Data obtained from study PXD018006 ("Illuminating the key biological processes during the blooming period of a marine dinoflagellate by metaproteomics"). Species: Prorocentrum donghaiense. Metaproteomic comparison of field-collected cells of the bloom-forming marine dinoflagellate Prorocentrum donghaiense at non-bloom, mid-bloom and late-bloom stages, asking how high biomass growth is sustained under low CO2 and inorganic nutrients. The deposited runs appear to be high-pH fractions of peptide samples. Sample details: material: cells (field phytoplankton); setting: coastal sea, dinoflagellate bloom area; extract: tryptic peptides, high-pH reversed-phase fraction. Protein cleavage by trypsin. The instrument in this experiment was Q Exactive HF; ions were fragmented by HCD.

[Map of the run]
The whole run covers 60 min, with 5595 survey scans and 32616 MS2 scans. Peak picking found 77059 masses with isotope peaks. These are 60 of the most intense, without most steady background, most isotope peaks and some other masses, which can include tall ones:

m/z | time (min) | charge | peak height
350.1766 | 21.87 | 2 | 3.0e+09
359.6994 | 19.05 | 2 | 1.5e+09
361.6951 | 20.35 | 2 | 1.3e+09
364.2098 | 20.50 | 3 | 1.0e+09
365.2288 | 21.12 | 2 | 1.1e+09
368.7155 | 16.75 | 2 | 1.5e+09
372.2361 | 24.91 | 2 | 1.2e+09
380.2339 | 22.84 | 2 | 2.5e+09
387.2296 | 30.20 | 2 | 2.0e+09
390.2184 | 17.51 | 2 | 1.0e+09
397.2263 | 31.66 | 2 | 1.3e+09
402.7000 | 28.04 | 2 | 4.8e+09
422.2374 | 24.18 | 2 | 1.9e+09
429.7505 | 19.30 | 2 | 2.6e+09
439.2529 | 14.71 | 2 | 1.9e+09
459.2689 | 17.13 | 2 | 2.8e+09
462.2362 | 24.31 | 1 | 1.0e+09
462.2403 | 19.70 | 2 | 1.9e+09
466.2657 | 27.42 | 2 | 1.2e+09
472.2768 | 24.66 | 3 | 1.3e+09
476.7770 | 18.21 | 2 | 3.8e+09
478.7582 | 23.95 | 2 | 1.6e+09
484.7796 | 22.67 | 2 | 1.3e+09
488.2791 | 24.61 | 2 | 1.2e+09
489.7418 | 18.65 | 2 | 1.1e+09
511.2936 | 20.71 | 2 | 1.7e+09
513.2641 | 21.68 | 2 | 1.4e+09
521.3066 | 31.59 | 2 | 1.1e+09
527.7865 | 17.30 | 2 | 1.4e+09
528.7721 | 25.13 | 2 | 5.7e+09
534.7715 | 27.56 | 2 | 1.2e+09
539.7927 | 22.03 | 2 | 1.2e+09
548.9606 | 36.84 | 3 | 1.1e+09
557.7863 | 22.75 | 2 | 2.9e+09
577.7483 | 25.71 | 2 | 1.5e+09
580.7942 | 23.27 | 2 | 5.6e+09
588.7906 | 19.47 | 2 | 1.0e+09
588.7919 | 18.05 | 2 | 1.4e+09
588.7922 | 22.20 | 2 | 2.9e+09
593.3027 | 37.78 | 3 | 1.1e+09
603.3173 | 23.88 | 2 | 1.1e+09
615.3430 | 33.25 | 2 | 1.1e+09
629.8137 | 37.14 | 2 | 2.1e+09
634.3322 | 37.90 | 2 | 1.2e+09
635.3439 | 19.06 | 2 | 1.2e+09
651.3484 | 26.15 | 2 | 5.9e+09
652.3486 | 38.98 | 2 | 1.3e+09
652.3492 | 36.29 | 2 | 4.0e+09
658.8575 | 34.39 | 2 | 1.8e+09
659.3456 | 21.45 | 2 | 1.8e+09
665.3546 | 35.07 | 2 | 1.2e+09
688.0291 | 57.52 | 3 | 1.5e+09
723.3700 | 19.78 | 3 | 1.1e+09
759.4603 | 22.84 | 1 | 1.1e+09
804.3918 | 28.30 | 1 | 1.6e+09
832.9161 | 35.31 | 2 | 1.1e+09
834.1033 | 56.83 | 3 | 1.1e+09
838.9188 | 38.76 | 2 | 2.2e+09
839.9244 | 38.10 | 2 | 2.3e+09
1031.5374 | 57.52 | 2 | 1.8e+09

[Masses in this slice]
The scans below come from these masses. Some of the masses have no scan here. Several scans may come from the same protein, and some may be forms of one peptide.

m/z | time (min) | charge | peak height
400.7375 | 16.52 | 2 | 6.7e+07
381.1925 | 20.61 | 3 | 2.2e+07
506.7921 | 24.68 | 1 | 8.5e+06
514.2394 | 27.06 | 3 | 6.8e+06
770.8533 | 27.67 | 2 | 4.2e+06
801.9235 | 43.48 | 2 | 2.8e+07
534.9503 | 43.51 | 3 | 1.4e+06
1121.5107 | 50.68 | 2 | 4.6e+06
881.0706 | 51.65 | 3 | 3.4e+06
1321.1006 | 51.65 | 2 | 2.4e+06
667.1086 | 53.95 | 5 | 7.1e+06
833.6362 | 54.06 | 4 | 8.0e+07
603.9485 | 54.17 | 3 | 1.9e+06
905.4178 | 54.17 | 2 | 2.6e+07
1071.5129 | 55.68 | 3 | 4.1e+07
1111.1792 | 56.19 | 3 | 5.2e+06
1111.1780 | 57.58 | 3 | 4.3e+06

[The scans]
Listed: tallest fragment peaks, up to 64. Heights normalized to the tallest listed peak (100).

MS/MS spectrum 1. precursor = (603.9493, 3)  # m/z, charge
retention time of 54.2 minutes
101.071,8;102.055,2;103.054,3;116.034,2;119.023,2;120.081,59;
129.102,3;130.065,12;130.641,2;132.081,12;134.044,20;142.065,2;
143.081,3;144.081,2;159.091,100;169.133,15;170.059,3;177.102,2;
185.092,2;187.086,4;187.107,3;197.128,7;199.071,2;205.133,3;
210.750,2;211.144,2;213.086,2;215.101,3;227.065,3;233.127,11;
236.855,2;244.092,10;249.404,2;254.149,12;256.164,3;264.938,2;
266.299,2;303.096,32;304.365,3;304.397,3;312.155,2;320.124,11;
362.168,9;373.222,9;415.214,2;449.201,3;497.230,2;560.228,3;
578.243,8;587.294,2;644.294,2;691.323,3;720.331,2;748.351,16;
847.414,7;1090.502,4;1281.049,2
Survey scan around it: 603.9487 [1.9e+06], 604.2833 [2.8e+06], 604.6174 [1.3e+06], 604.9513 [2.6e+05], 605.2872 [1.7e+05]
Best candidate: AFETELGVQDPVGFWD (prob. 0.99)
Source protein: a variant or close relative of Uncharacterized protein (PCOR1329_LOCUS72770, A0ABN9X2D2, Prorocentrum cordatum)
Labelled peaks: 134.044 = y1 +D | 320.124 = y2 +W | 720.331 = y6 | 449.201 = b4 | 578.243 = b5 +E | 691.323 = b6 +L | 748.351 = b7 +G | 847.414 = b8 +V | 1090.502 = b10 +QD | 116.034 = y1-H2O | 560.228 = b5-H2O | 169.133 = internal PV-CO | 185.092 = internal DP-CO | 197.128 = internal PV | 213.086 = internal DP | 244.092 = internal QD | 254.149 = internal PVG | 312.155 = internal DPV | 587.294 = internal PVGFW | 101.071 = imm. Q | 102.055 = imm. E | 120.081 = imm. F | 159.091 = imm. W

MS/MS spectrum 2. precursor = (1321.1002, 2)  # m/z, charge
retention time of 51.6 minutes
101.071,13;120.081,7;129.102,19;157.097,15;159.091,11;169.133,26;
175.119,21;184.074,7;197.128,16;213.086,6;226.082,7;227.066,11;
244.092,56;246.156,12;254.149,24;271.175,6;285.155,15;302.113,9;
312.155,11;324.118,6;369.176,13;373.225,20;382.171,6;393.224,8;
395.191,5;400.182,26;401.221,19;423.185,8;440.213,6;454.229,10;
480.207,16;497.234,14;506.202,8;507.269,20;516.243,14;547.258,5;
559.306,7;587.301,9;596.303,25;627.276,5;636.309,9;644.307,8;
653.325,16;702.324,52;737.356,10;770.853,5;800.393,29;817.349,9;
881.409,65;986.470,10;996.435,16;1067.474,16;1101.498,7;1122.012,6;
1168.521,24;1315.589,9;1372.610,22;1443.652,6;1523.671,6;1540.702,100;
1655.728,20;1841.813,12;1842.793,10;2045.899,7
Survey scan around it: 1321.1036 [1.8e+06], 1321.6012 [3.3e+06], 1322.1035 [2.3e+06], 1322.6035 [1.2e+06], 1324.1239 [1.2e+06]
Best candidate: GVQDPVGFWDPAGFTADGSTENFAR (prob. 0.99)
Source protein: Uncharacterized protein (PCOR1329_LOCUS72770, A0ABN9X2D2, Prorocentrum cordatum)
Labelled peaks: 175.119 = y1 +R | 246.156 = y2 +A | 393.224 = y3 +F | 507.269 = y4 +N | 636.309 = y5 +E | 737.356 = y6 +T | 881.409 = y8 +GS | 996.435 = y9 +D | 1067.474 = y10 +A | 1168.521 = y11 +T | 1315.589 = y12 +F | 1372.610 = y13 +G | 1443.652 = y14 +A | 1540.702 = y15 +P | 770.853 = y15++ | 1655.728 = y16 +D | 1841.813 = y17 +W | 2045.899 = y19 +GF | 157.097 = b2 +GV | 285.155 = b3 +Q | 400.182 = b4 +D | 497.234 = b5 +P | 596.303 = b6 +V | 653.325 = b7 +G | 800.393 = b8 +F | 986.470 = b9 +W | 1101.498 = b10 +D | 1523.671 = y15-NH3 | 382.171 = b4-H2O | 480.207 = b5-NH3 | 129.102 = a2 | 169.133 = internal PV-CO | 197.128 = internal PV | 213.086 = internal DP | 244.092 = internal QD | 254.149 = internal PVG | 302.113 = internal WD | 312.155 = internal DPV | 369.176 = internal DPVG | 440.213 = internal VQDP | 506.202 = internal GFWD | 587.301 = internal PVGFW | 702.324 = internal PVGFWD | 101.071 = imm. Q | 120.081 = imm. F | 159.091 = imm. W

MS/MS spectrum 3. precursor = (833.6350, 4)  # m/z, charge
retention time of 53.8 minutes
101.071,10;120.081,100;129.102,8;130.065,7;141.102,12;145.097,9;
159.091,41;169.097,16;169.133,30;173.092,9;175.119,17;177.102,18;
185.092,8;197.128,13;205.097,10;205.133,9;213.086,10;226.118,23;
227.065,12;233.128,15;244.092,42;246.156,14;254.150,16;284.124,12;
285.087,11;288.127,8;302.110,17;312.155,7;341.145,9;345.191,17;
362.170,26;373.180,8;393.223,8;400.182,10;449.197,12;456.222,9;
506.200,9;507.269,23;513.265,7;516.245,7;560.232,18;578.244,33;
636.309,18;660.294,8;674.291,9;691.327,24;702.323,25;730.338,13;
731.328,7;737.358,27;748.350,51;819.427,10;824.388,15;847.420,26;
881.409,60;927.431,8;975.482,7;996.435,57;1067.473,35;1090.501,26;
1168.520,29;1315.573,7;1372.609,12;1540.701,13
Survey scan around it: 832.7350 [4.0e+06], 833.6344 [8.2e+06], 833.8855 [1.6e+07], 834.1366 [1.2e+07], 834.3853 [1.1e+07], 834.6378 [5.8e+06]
Relative to scan 2, the neutral mass is about 690.33 Da heavier. Shared peaks include that scan's y5, y6, y8, y9, y10, y11, y13 and y15. Shifted by that mass: scan 2's b2 to 847.420 (b8 here), b3 to 975.482 (b9 here), b4 to 1090.501 (b10 here).
Best candidate: AFE[+14.0157]SELGVQDPVGFWDPAGFTADGSTENFAR (prob. 0.50)
Source protein: Uncharacterized protein (PCOR1329_LOCUS72770, A0ABN9X2D2, Prorocentrum cordatum), if the peptide is right
Labelled peaks: 175.119 = y1 +R | 246.156 = y2 +A | 393.223 = y3 +F | 507.269 = y4 +N | 636.309 = y5 +E | 737.358 = y6 +T | 824.388 = y7 +S | 881.409 = y8 +G | 996.435 = y9 +D | 1067.473 = y10 +A | 1168.520 = y11 +T | 1372.609 = y13 +GF | 1540.701 = y15 +PA | 362.170 = b3 +AFE[+14.0157] | 449.197 = b4 +S | 578.244 = b5 +E | 691.327 = b6 +L | 748.350 = b7 +G | 847.420 = b8 +V | 975.482 = b9 +Q | 1090.501 = b10 +D | 560.232 = b5-H2O | 730.338 = b7-H2O | 819.427 = a8 | 141.102 = internal PA-CO | 145.097 = internal TA-CO | 169.097 = internal PA | 169.133 = internal PV-CO | 173.092 = internal TA | 177.102 = internal GF-CO | 185.092 = internal DP-CO | 197.128 = internal PV | 205.097 = internal GF | 213.086 = internal DP | 226.118 = internal PAG | 244.092 = internal QD | 254.150 = internal PVG | 284.124 = internal DPA | 302.110 = internal WD | 312.155 = internal DPV | 341.145 = internal QDP | 400.182 = internal GVQD | 506.200 = internal GFWD | 702.323 = internal PVGFWD | 101.071 = imm. Q | 120.081 = imm. F | 159.091 = imm. W

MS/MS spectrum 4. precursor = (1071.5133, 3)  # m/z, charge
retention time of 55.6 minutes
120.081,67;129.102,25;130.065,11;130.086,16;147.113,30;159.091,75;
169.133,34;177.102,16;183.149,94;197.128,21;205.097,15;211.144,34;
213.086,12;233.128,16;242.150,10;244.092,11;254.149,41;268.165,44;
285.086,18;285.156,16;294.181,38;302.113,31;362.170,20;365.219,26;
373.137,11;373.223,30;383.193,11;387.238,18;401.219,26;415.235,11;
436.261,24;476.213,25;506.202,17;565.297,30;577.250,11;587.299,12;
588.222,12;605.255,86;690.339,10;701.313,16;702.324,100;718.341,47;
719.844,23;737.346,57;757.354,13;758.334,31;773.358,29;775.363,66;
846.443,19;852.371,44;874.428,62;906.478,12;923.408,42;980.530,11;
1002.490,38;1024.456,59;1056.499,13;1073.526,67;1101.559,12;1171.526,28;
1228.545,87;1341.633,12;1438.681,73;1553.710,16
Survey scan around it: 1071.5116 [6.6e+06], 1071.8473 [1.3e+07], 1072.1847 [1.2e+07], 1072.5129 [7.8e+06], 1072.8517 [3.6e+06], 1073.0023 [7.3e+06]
Best candidate: AFE[+14.0157]NELGVQAPVGYWDPLGFAADGDVDAFK (prob. 0.30)
Source protein: a variant or close relative of Uncharacterized protein (PCOR1329_LOCUS72770, A0ABN9X2D2, Prorocentrum cordatum), if the peptide is right
Labelled peaks: 147.113 = y1 +K | 294.181 = y2 +F | 365.219 = y3 +A | 362.170 = b3 +AFE[+14.0157] | 476.213 = b4 +N | 605.255 = b5 +E | 718.341 = b6 +L | 775.363 = b7 +G | 874.428 = b8 +V | 1002.490 = b9 +Q | 1073.526 = b10 +A | 129.102 = y1-H2O | 130.086 = y1-NH3 | 701.313 = b6-NH3 | 757.354 = b7-H2O | 758.334 = b7-NH3 | 1056.499 = b10-NH3 | 244.092 = internal ADG | 254.149 = internal PVG | 268.165 = internal APV | 285.156 = internal GVQ | 383.193 = internal DPLG | 415.235 = internal PLGF | 120.081 = imm. F | 159.091 = imm. W

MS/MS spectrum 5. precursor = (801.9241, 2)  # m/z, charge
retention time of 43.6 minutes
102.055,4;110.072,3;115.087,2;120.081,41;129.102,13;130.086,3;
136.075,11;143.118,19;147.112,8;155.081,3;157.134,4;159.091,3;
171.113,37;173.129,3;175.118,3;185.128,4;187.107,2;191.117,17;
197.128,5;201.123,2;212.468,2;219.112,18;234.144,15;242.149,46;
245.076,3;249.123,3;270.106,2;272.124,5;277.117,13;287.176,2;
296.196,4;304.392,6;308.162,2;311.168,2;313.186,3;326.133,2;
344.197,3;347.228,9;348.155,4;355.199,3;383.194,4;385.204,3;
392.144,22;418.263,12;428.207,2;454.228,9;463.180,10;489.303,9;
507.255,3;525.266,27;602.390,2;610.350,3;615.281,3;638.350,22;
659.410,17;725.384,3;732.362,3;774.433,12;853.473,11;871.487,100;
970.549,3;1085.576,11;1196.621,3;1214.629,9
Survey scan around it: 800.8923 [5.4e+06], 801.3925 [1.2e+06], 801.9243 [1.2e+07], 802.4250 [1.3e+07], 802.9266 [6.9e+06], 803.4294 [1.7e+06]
Best candidate: GIAFEDVPN[+0.9840]GLAALSK (prob. 0.99)
Source protein: a variant or close relative of Uncharacterized protein (PCOR1329_LOCUS72770, A0ABN9X2D2, Prorocentrum cordatum)
Labelled peaks: 147.112 = y1 +K | 234.144 = y2 +S | 347.228 = y3 +L | 418.263 = y4 +A | 489.303 = y5 +A | 602.390 = y6 +L | 659.410 = y7 +G | 774.433 = y8 +N[+0.9840] | 871.487 = y9 +P | 970.549 = y10 +V | 1085.576 = y11 +D | 1214.629 = y12 +E | 171.113 = b2 +GI | 242.149 = b3 +A | 732.362 = b7 | 129.102 = y1-H2O | 130.086 = y1-NH3 | 853.473 = y9-H2O | 1196.621 = y12-H2O | 615.281 = b6-H2O | 143.118 = a2 | 157.134 = internal IA-CO | 173.129 = internal LS-CO | 185.128 = internal IA | 191.117 = internal AF-CO | 197.128 = internal VP | 201.123 = internal LS | 219.112 = internal AF | 245.076 = internal ED | 249.123 = internal FE-CO | 270.106 = internal PN[+0.9840]G | 277.117 = internal FE | 313.186 = internal GLAA | 348.155 = internal AFE | 383.194 = internal PN[+0.9840]GL | 392.144 = internal FED | 454.228 = internal PN[+0.9840]GLA | 463.180 = internal AFED | 525.266 = internal PN[+0.9840]GLAA | 102.055 = imm. E | 120.081 = imm. F

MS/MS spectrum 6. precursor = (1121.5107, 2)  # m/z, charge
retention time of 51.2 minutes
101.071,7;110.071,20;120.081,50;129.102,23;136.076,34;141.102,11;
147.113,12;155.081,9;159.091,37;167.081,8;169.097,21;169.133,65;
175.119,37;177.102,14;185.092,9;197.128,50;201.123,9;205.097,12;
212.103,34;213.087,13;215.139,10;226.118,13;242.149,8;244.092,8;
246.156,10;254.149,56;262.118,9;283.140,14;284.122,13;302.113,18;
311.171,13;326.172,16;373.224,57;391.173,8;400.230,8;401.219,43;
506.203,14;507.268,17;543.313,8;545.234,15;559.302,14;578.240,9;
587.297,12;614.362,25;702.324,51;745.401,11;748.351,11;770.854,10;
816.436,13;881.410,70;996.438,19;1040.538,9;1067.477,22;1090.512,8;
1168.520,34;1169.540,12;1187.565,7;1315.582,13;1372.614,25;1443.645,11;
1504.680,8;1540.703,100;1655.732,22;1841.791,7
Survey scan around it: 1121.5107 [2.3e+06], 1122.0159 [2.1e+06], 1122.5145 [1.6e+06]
Compared with scan 2, the neutral mass is about 399.18 Da lighter. Recurring here: that scan's y11, y12, y13, y14, y15, y15++, y16 and y17. Moved by the same mass: scan 2's b6 to 197.128 (b2 here), b7 to 254.149 (b3 here), b8 to 401.219 (b4 here), b9 to 587.297 (b5 here), b10 to 702.324 (b6 here).
Best candidate: PVGFWDPAGFTADGSTENFAR (prob. 0.99)
Source protein: Uncharacterized protein (PCOR1329_LOCUS72770, A0ABN9X2D2, Prorocentrum cordatum)
Labelled peaks: 175.119 = y1 +R | 246.156 = y2 +A | 507.268 = y4 +NF | 881.410 = y8 | 996.438 = y9 +D | 1067.477 = y10 +A | 1168.520 = y11 +T | 1315.582 = y12 +F | 1372.614 = y13 +G | 1443.645 = y14 +A | 1540.703 = y15 +P | 770.854 = y15++ | 1655.732 = y16 +D | 1841.791 = y17 +W | 197.128 = b2 +PV | 254.149 = b3 +G | 401.219 = b4 +F | 587.297 = b5 +W | 702.324 = b6 +D | 169.133 = a2 | 373.224 = a4 | 559.302 = a5 | 141.102 = internal PA-CO | 169.097 = internal PA | 177.102 = internal GF-CO | 185.092 = internal DP-CO | 205.097 = internal GF | 213.087 = internal DP | 226.118 = internal PAG | 244.092 = internal EN | 262.118 = internal NF | 284.122 = internal DPA | 302.113 = internal WD | 506.203 = internal GFWD | 120.081 = imm. F | 159.091 = imm. W

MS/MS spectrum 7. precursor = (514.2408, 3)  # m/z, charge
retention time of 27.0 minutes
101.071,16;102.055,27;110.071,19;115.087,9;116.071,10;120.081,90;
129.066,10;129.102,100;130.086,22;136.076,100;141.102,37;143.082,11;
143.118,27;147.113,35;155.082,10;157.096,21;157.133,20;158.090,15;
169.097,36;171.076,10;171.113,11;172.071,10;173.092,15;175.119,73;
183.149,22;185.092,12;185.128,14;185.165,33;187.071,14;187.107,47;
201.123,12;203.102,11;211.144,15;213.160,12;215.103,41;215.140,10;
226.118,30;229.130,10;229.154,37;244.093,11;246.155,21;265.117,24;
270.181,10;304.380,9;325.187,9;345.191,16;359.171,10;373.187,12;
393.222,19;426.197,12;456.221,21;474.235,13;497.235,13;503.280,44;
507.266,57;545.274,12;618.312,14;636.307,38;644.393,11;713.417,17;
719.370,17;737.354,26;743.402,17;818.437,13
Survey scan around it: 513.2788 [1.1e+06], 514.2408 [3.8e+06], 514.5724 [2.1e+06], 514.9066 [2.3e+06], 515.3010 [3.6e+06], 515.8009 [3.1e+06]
Relative to scan 6, the neutral mass is about 701.31 Da lighter. Recurring here: scan 6's y1, y2 and y4.
Best candidate: PAGFTADGSTENFAR (prob. 0.99)
Source protein: Uncharacterized protein (PCOR1329_LOCUS72770, A0ABN9X2D2, Prorocentrum cordatum)
Labelled peaks: 175.119 = y1 +R | 246.155 = y2 +A | 393.222 = y3 +F | 507.266 = y4 +N | 636.307 = y5 +E | 737.354 = y6 +T | 169.097 = b2 +PA | 226.118 = b3 +G | 373.187 = b4 +F | 474.235 = b5 +T | 545.274 = b6 +A | 158.090 = y1-NH3 | 229.130 = y2-NH3 | 456.221 = b5-H2O | 141.102 = a2 | 345.191 = a4 | 244.093 = internal ADG | 102.055 = imm. E | 120.081 = imm. F

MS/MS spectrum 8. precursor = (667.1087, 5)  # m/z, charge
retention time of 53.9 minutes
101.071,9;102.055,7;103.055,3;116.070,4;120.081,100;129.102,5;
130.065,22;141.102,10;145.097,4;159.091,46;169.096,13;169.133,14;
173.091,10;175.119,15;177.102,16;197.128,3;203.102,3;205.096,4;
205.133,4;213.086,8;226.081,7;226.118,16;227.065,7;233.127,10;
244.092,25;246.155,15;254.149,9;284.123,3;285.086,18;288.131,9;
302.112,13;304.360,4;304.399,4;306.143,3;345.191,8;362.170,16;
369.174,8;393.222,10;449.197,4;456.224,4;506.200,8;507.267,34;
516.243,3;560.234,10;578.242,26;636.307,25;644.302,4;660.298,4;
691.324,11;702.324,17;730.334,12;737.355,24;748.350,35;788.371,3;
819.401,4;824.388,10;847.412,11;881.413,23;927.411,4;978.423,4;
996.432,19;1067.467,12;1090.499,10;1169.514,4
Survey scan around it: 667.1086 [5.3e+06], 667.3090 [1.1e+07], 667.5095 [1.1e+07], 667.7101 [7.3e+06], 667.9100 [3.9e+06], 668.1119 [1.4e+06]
Relative to scan 2, this peptide measures about 690.32 Da heavier. Recurring here: scan 2's y2, y3, y4, y5, y6, y8, y9 and y10. Shifted by that mass: scan 2's b2 to 847.412 (b8 here), b4 to 1090.499 (b10 here).
Best candidate: AFE[+14.0157]SELGVQDPVGFWDPAGFTADGSTENFAR (prob. 0.55)
Source protein: Uncharacterized protein (PCOR1329_LOCUS72770, A0ABN9X2D2, Prorocentrum cordatum), if the peptide is right
Labelled peaks: 175.119 = y1 +R | 246.155 = y2 +A | 393.222 = y3 +F | 507.267 = y4 +N | 636.307 = y5 +E | 737.355 = y6 +T | 824.388 = y7 +S | 881.413 = y8 +G | 996.432 = y9 +D | 1067.467 = y10 +A | 362.170 = b3 +AFE[+14.0157] | 449.197 = b4 +S | 578.242 = b5 +E | 691.324 = b6 +L | 748.350 = b7 +G | 847.412 = b8 +V | 1090.499 = b10 +QD | 978.423 = y9-H2O | 560.234 = b5-H2O | 730.334 = b7-H2O | 141.102 = internal PA-CO | 145.097 = internal TA-CO | 169.096 = internal PA | 169.133 = internal PV-CO | 173.091 = internal TA | 177.102 = internal GF-CO | 197.128 = internal PV | 205.096 = internal GF | 213.086 = internal DP | 226.118 = internal PAG | 244.092 = internal QD | 254.149 = internal PVG | 284.123 = internal DPA | 288.131 = internal GFT-H2O | 302.112 = internal WD | 306.143 = internal GFT | 369.174 = internal DPVG | 506.200 = internal GFWD | 702.324 = internal PVGFWD | 101.071 = imm. Q | 102.055 = imm. E | 120.081 = imm. F | 159.091 = imm. W

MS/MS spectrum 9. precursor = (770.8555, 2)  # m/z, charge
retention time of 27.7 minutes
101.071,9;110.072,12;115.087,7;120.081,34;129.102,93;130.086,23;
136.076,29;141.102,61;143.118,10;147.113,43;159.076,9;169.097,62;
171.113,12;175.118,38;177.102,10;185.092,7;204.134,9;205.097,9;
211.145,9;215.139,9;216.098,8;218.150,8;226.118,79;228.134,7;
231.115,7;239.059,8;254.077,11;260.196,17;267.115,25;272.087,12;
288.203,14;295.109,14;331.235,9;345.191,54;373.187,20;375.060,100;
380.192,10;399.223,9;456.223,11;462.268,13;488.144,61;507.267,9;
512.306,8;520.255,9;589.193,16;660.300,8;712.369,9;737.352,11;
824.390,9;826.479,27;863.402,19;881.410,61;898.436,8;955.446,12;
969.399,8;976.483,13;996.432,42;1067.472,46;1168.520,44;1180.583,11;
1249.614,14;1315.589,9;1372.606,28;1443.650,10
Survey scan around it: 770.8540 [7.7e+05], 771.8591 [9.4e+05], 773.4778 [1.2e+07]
The same neutral mass as scan 7, at another charge. The peaks in common include scan 7's b2, b3, b4, y1, y4 and y6.
Best candidate: PAGFTADGSTENFAR (prob. 0.99)
Source protein: Uncharacterized protein (PCOR1329_LOCUS72770, A0ABN9X2D2, Prorocentrum cordatum)
Labelled peaks: 175.118 = y1 +R | 507.267 = y4 +NFA | 737.352 = y6 +TE | 824.390 = y7 +S | 881.410 = y8 +G | 996.432 = y9 +D | 1067.472 = y10 +A | 1168.520 = y11 +T | 1315.589 = y12 +F | 1372.606 = y13 +G | 1443.650 = y14 +A | 169.097 = b2 +PA | 226.118 = b3 +G | 373.187 = b4 +F | 660.300 = b7 +TAD | 863.402 = y8-H2O | 456.223 = b5-H2O | 141.102 = a2 | 345.191 = a4 | 177.102 = internal GF-CO | 205.097 = internal GF | 120.081 = imm. F

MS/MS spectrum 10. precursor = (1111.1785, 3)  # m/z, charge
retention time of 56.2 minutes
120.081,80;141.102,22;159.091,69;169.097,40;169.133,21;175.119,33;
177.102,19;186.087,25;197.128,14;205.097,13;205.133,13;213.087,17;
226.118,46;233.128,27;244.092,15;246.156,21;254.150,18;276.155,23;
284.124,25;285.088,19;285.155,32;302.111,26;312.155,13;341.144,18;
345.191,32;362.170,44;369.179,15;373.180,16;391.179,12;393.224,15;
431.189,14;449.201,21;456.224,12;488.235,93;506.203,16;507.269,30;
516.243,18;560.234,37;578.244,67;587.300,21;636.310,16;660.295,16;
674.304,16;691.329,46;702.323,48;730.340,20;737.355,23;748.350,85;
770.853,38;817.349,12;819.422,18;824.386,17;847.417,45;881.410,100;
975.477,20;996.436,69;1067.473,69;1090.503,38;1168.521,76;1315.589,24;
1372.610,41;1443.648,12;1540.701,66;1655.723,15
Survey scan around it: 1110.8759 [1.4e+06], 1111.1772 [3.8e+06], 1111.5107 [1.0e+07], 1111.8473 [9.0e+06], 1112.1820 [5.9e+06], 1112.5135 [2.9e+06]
Relative to scan 2, the neutral mass is about 690.33 Da heavier. Recurring here: that scan's y10, y11, y12, y13, y14, y15, y15++ and y16. Moved by the same mass: scan 2's b2 to 847.417 (b8 here), b3 to 975.477 (b9 here), b4 to 1090.503 (b10 here).
Best candidate: AFE[+14.0157]SELGVQDPVGFWDPAGFTADGSTENFAR (prob. 0.65)
Source protein: Uncharacterized protein (PCOR1329_LOCUS72770, A0ABN9X2D2, Prorocentrum cordatum), if the peptide is right
Labelled peaks: 175.119 = y1 +R | 246.156 = y2 +A | 393.224 = y3 +F | 507.269 = y4 +N | 636.310 = y5 +E | 737.355 = y6 +T | 369.179 = y6++ | 824.386 = y7 +S | 881.410 = y8 +G | 996.436 = y9 +D | 1067.473 = y10 +A | 1168.521 = y11 +T | 1315.589 = y12 +F | 1372.610 = y13 +G | 1443.648 = y14 +A | 1540.701 = y15 +P | 770.853 = y15++ | 1655.723 = y16 +D | 362.170 = b3 +AFE[+14.0157] | 449.201 = b4 +S | 578.244 = b5 +E | 691.329 = b6 +L | 748.350 = b7 +G | 847.417 = b8 +V | 975.477 = b9 +Q | 1090.503 = b10 +D | 431.189 = b4-H2O | 560.234 = b5-H2O | 730.340 = b7-H2O | 819.422 = a8 | 141.102 = internal PA-CO | 169.097 = internal PA | 169.133 = internal PV-CO | 177.102 = internal GF-CO | 197.128 = internal PV | 205.097 = internal GF | 213.087 = internal DP | 226.118 = internal PAG | 244.092 = internal QD | 254.150 = internal PVG | 284.124 = internal DPA | 285.155 = internal GVQ | 302.111 = internal WD | 312.155 = internal DPV | 341.144 = internal QDP | 506.203 = internal GFWD | 587.300 = internal PVGFW | 702.323 = internal PVGFWD | 120.081 = imm. F | 159.091 = imm. W

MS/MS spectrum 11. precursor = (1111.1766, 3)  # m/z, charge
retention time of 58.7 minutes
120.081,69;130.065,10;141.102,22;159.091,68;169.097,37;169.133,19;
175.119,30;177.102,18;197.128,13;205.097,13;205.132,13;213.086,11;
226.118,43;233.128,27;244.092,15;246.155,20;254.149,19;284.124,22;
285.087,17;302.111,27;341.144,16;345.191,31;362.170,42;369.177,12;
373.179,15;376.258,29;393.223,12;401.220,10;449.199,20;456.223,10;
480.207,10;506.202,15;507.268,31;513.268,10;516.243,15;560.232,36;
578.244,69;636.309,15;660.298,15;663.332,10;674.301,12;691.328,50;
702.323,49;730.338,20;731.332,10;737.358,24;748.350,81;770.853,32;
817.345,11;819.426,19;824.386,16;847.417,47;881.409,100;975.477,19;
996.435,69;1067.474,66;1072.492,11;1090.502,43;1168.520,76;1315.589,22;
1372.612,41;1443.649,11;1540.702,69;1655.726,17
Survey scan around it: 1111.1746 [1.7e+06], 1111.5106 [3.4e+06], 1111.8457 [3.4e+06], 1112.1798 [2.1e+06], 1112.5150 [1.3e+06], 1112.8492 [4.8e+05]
Relative to scan 2, the neutral mass is about 690.32 Da heavier. Shared peaks include that scan's y10, y11, y12, y13, y14, y15, y15++ and y16. Moved by the same mass: scan 2's b2 to 847.417 (b8 here), b3 to 975.477 (b9 here), b4 to 1090.502 (b10 here).
Best candidate: AFE[+14.0157]SELGVQDPVGFWDPAGFTADGSTENFAR (prob. 0.65)
Source protein: Uncharacterized protein (PCOR1329_LOCUS72770, A0ABN9X2D2, Prorocentrum cordatum), if the peptide is right
Labelled peaks: 175.119 = y1 +R | 246.155 = y2 +A | 393.223 = y3 +F | 507.268 = y4 +N | 636.309 = y5 +E | 737.358 = y6 +T | 824.386 = y7 +S | 881.409 = y8 +G | 996.435 = y9 +D | 1067.474 = y10 +A | 1168.520 = y11 +T | 1315.589 = y12 +F | 1372.612 = y13 +G | 1443.649 = y14 +A | 1540.702 = y15 +P | 770.853 = y15++ | 1655.726 = y16 +D | 362.170 = b3 +AFE[+14.0157] | 449.199 = b4 +S | 578.244 = b5 +E | 691.328 = b6 +L | 748.350 = b7 +G | 847.417 = b8 +V | 975.477 = b9 +Q | 1090.502 = b10 +D | 560.232 = b5-H2O | 730.338 = b7-H2O | 1072.492 = b10-H2O | 663.332 = a6 | 819.426 = a8 | 141.102 = internal PA-CO | 169.097 = internal PA | 169.133 = internal PV-CO | 177.102 = internal GF-CO | 197.128 = internal PV | 205.097 = internal GF | 213.086 = internal DP | 226.118 = internal PAG | 244.092 = internal QD | 254.149 = internal PVG | 284.124 = internal DPA | 302.111 = internal WD | 341.144 = internal QDP | 369.177 = internal DPVG | 401.220 = internal PVGF | 506.202 = internal GFWD | 702.323 = internal PVGFWD | 120.081 = imm. F | 159.091 = imm. W

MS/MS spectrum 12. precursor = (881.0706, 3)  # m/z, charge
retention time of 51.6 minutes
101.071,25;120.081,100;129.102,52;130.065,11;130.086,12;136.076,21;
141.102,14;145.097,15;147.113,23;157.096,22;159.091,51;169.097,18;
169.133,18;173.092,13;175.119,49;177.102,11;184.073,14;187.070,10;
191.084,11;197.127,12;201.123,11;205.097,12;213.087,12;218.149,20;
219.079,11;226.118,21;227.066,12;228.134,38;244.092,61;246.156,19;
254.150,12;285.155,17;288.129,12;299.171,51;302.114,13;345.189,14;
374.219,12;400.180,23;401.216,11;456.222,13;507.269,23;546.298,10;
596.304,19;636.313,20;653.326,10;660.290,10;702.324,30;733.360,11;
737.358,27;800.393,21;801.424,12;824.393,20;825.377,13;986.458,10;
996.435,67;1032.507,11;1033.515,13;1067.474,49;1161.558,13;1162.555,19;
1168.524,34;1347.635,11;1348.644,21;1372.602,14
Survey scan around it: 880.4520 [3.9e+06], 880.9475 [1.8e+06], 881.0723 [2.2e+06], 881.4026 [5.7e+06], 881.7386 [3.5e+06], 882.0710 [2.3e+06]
Same neutral mass as scan 2, at another charge and at about the same time. Recurring here: scan 2's y2, y4, y5, y6, y9, y10, y11 and y13.
Best candidate: GVQDPVGFWDPAGFTADGSTENFAR (prob. 0.99)
Source protein: Uncharacterized protein (PCOR1329_LOCUS72770, A0ABN9X2D2, Prorocentrum cordatum)
Labelled peaks: 175.119 = y1 +R | 246.156 = y2 +A | 507.269 = y4 +NF | 636.313 = y5 +E | 737.358 = y6 +T | 824.393 = y7 +S | 996.435 = y9 +DG | 1067.474 = y10 +A | 1168.524 = y11 +T | 1372.602 = y13 +GF | 157.096 = b2 +GV | 285.155 = b3 +Q | 400.180 = b4 +D | 596.304 = b6 +PV | 653.326 = b7 +G | 800.393 = b8 +F | 129.102 = a2 | 141.102 = internal PA-CO | 145.097 = internal TA-CO | 169.097 = internal PA | 169.133 = internal PV-CO | 173.092 = internal TA | 177.102 = internal GF-CO | 187.070 = internal AD | 197.127 = internal PV | 205.097 = internal GF | 213.087 = internal DP | 226.118 = internal PAG | 228.134 = internal VQ | 244.092 = internal QD | 254.150 = internal PVG | 302.114 = internal WD | 401.216 = internal PVGF | 702.324 = internal PVGFWD | 101.071 = imm. Q | 120.081 = imm. F | 159.091 = imm. W

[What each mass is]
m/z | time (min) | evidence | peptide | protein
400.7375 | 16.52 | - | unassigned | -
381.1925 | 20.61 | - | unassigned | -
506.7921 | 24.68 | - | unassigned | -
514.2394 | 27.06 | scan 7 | PAGFTADGSTENFAR | Uncharacterized protein (A0ABN9X2D2)
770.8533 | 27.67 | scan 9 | PAGFTADGSTENFAR | Uncharacterized protein (A0ABN9X2D2)
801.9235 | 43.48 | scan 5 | GIAFEDVPN[+0.9840]GLAALSK | a variant or close relative of Uncharacterized protein (A0ABN9X2D2)
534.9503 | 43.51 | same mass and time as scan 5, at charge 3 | GIAFEDVPN[+0.9840]GLAALSK | a variant or close relative of Uncharacterized protein (A0ABN9X2D2)
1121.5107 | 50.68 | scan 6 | PVGFWDPAGFTADGSTENFAR | Uncharacterized protein (A0ABN9X2D2)
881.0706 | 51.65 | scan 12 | GVQDPVGFWDPAGFTADGSTENFAR | Uncharacterized protein (A0ABN9X2D2)
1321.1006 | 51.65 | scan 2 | GVQDPVGFWDPAGFTADGSTENFAR | Uncharacterized protein (A0ABN9X2D2)
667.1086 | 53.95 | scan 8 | AFE[+14.0157]SELGVQDPVGFWDPAGFTADGSTENFAR (uncertain) | Uncharacterized protein (A0ABN9X2D2), if the peptide is right
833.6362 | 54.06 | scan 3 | AFE[+14.0157]SELGVQDPVGFWDPAGFTADGSTENFAR (uncertain) | Uncharacterized protein (A0ABN9X2D2), if the peptide is right
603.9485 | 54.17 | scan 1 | AFETELGVQDPVGFWD | a variant or close relative of Uncharacterized protein (A0ABN9X2D2)
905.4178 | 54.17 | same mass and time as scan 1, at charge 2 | AFETELGVQDPVGFWD | a variant or close relative of Uncharacterized protein (A0ABN9X2D2)
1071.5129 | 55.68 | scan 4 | AFE[+14.0157]NELGVQAPVGYWDPLGFAADGDVDAFK (only a guess) | a variant or close relative of Uncharacterized protein (A0ABN9X2D2), if the peptide is right
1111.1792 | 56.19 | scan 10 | AFE[+14.0157]SELGVQDPVGFWDPAGFTADGSTENFAR (uncertain) | Uncharacterized protein (A0ABN9X2D2), if the peptide is right
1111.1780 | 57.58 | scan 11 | AFE[+14.0157]SELGVQDPVGFWDPAGFTADGSTENFAR (uncertain) | Uncharacterized protein (A0ABN9X2D2), if the peptide is right

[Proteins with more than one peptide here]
- Scans 1, 2, 5, 6, 7, 9 and 12: 5 peptides of Uncharacterized protein (PCOR1329_LOCUS72770, A0ABN9X2D2, Prorocentrum cordatum) or of its close relatives. Scans 3, 4, 8, 10 and 11 may belong here too.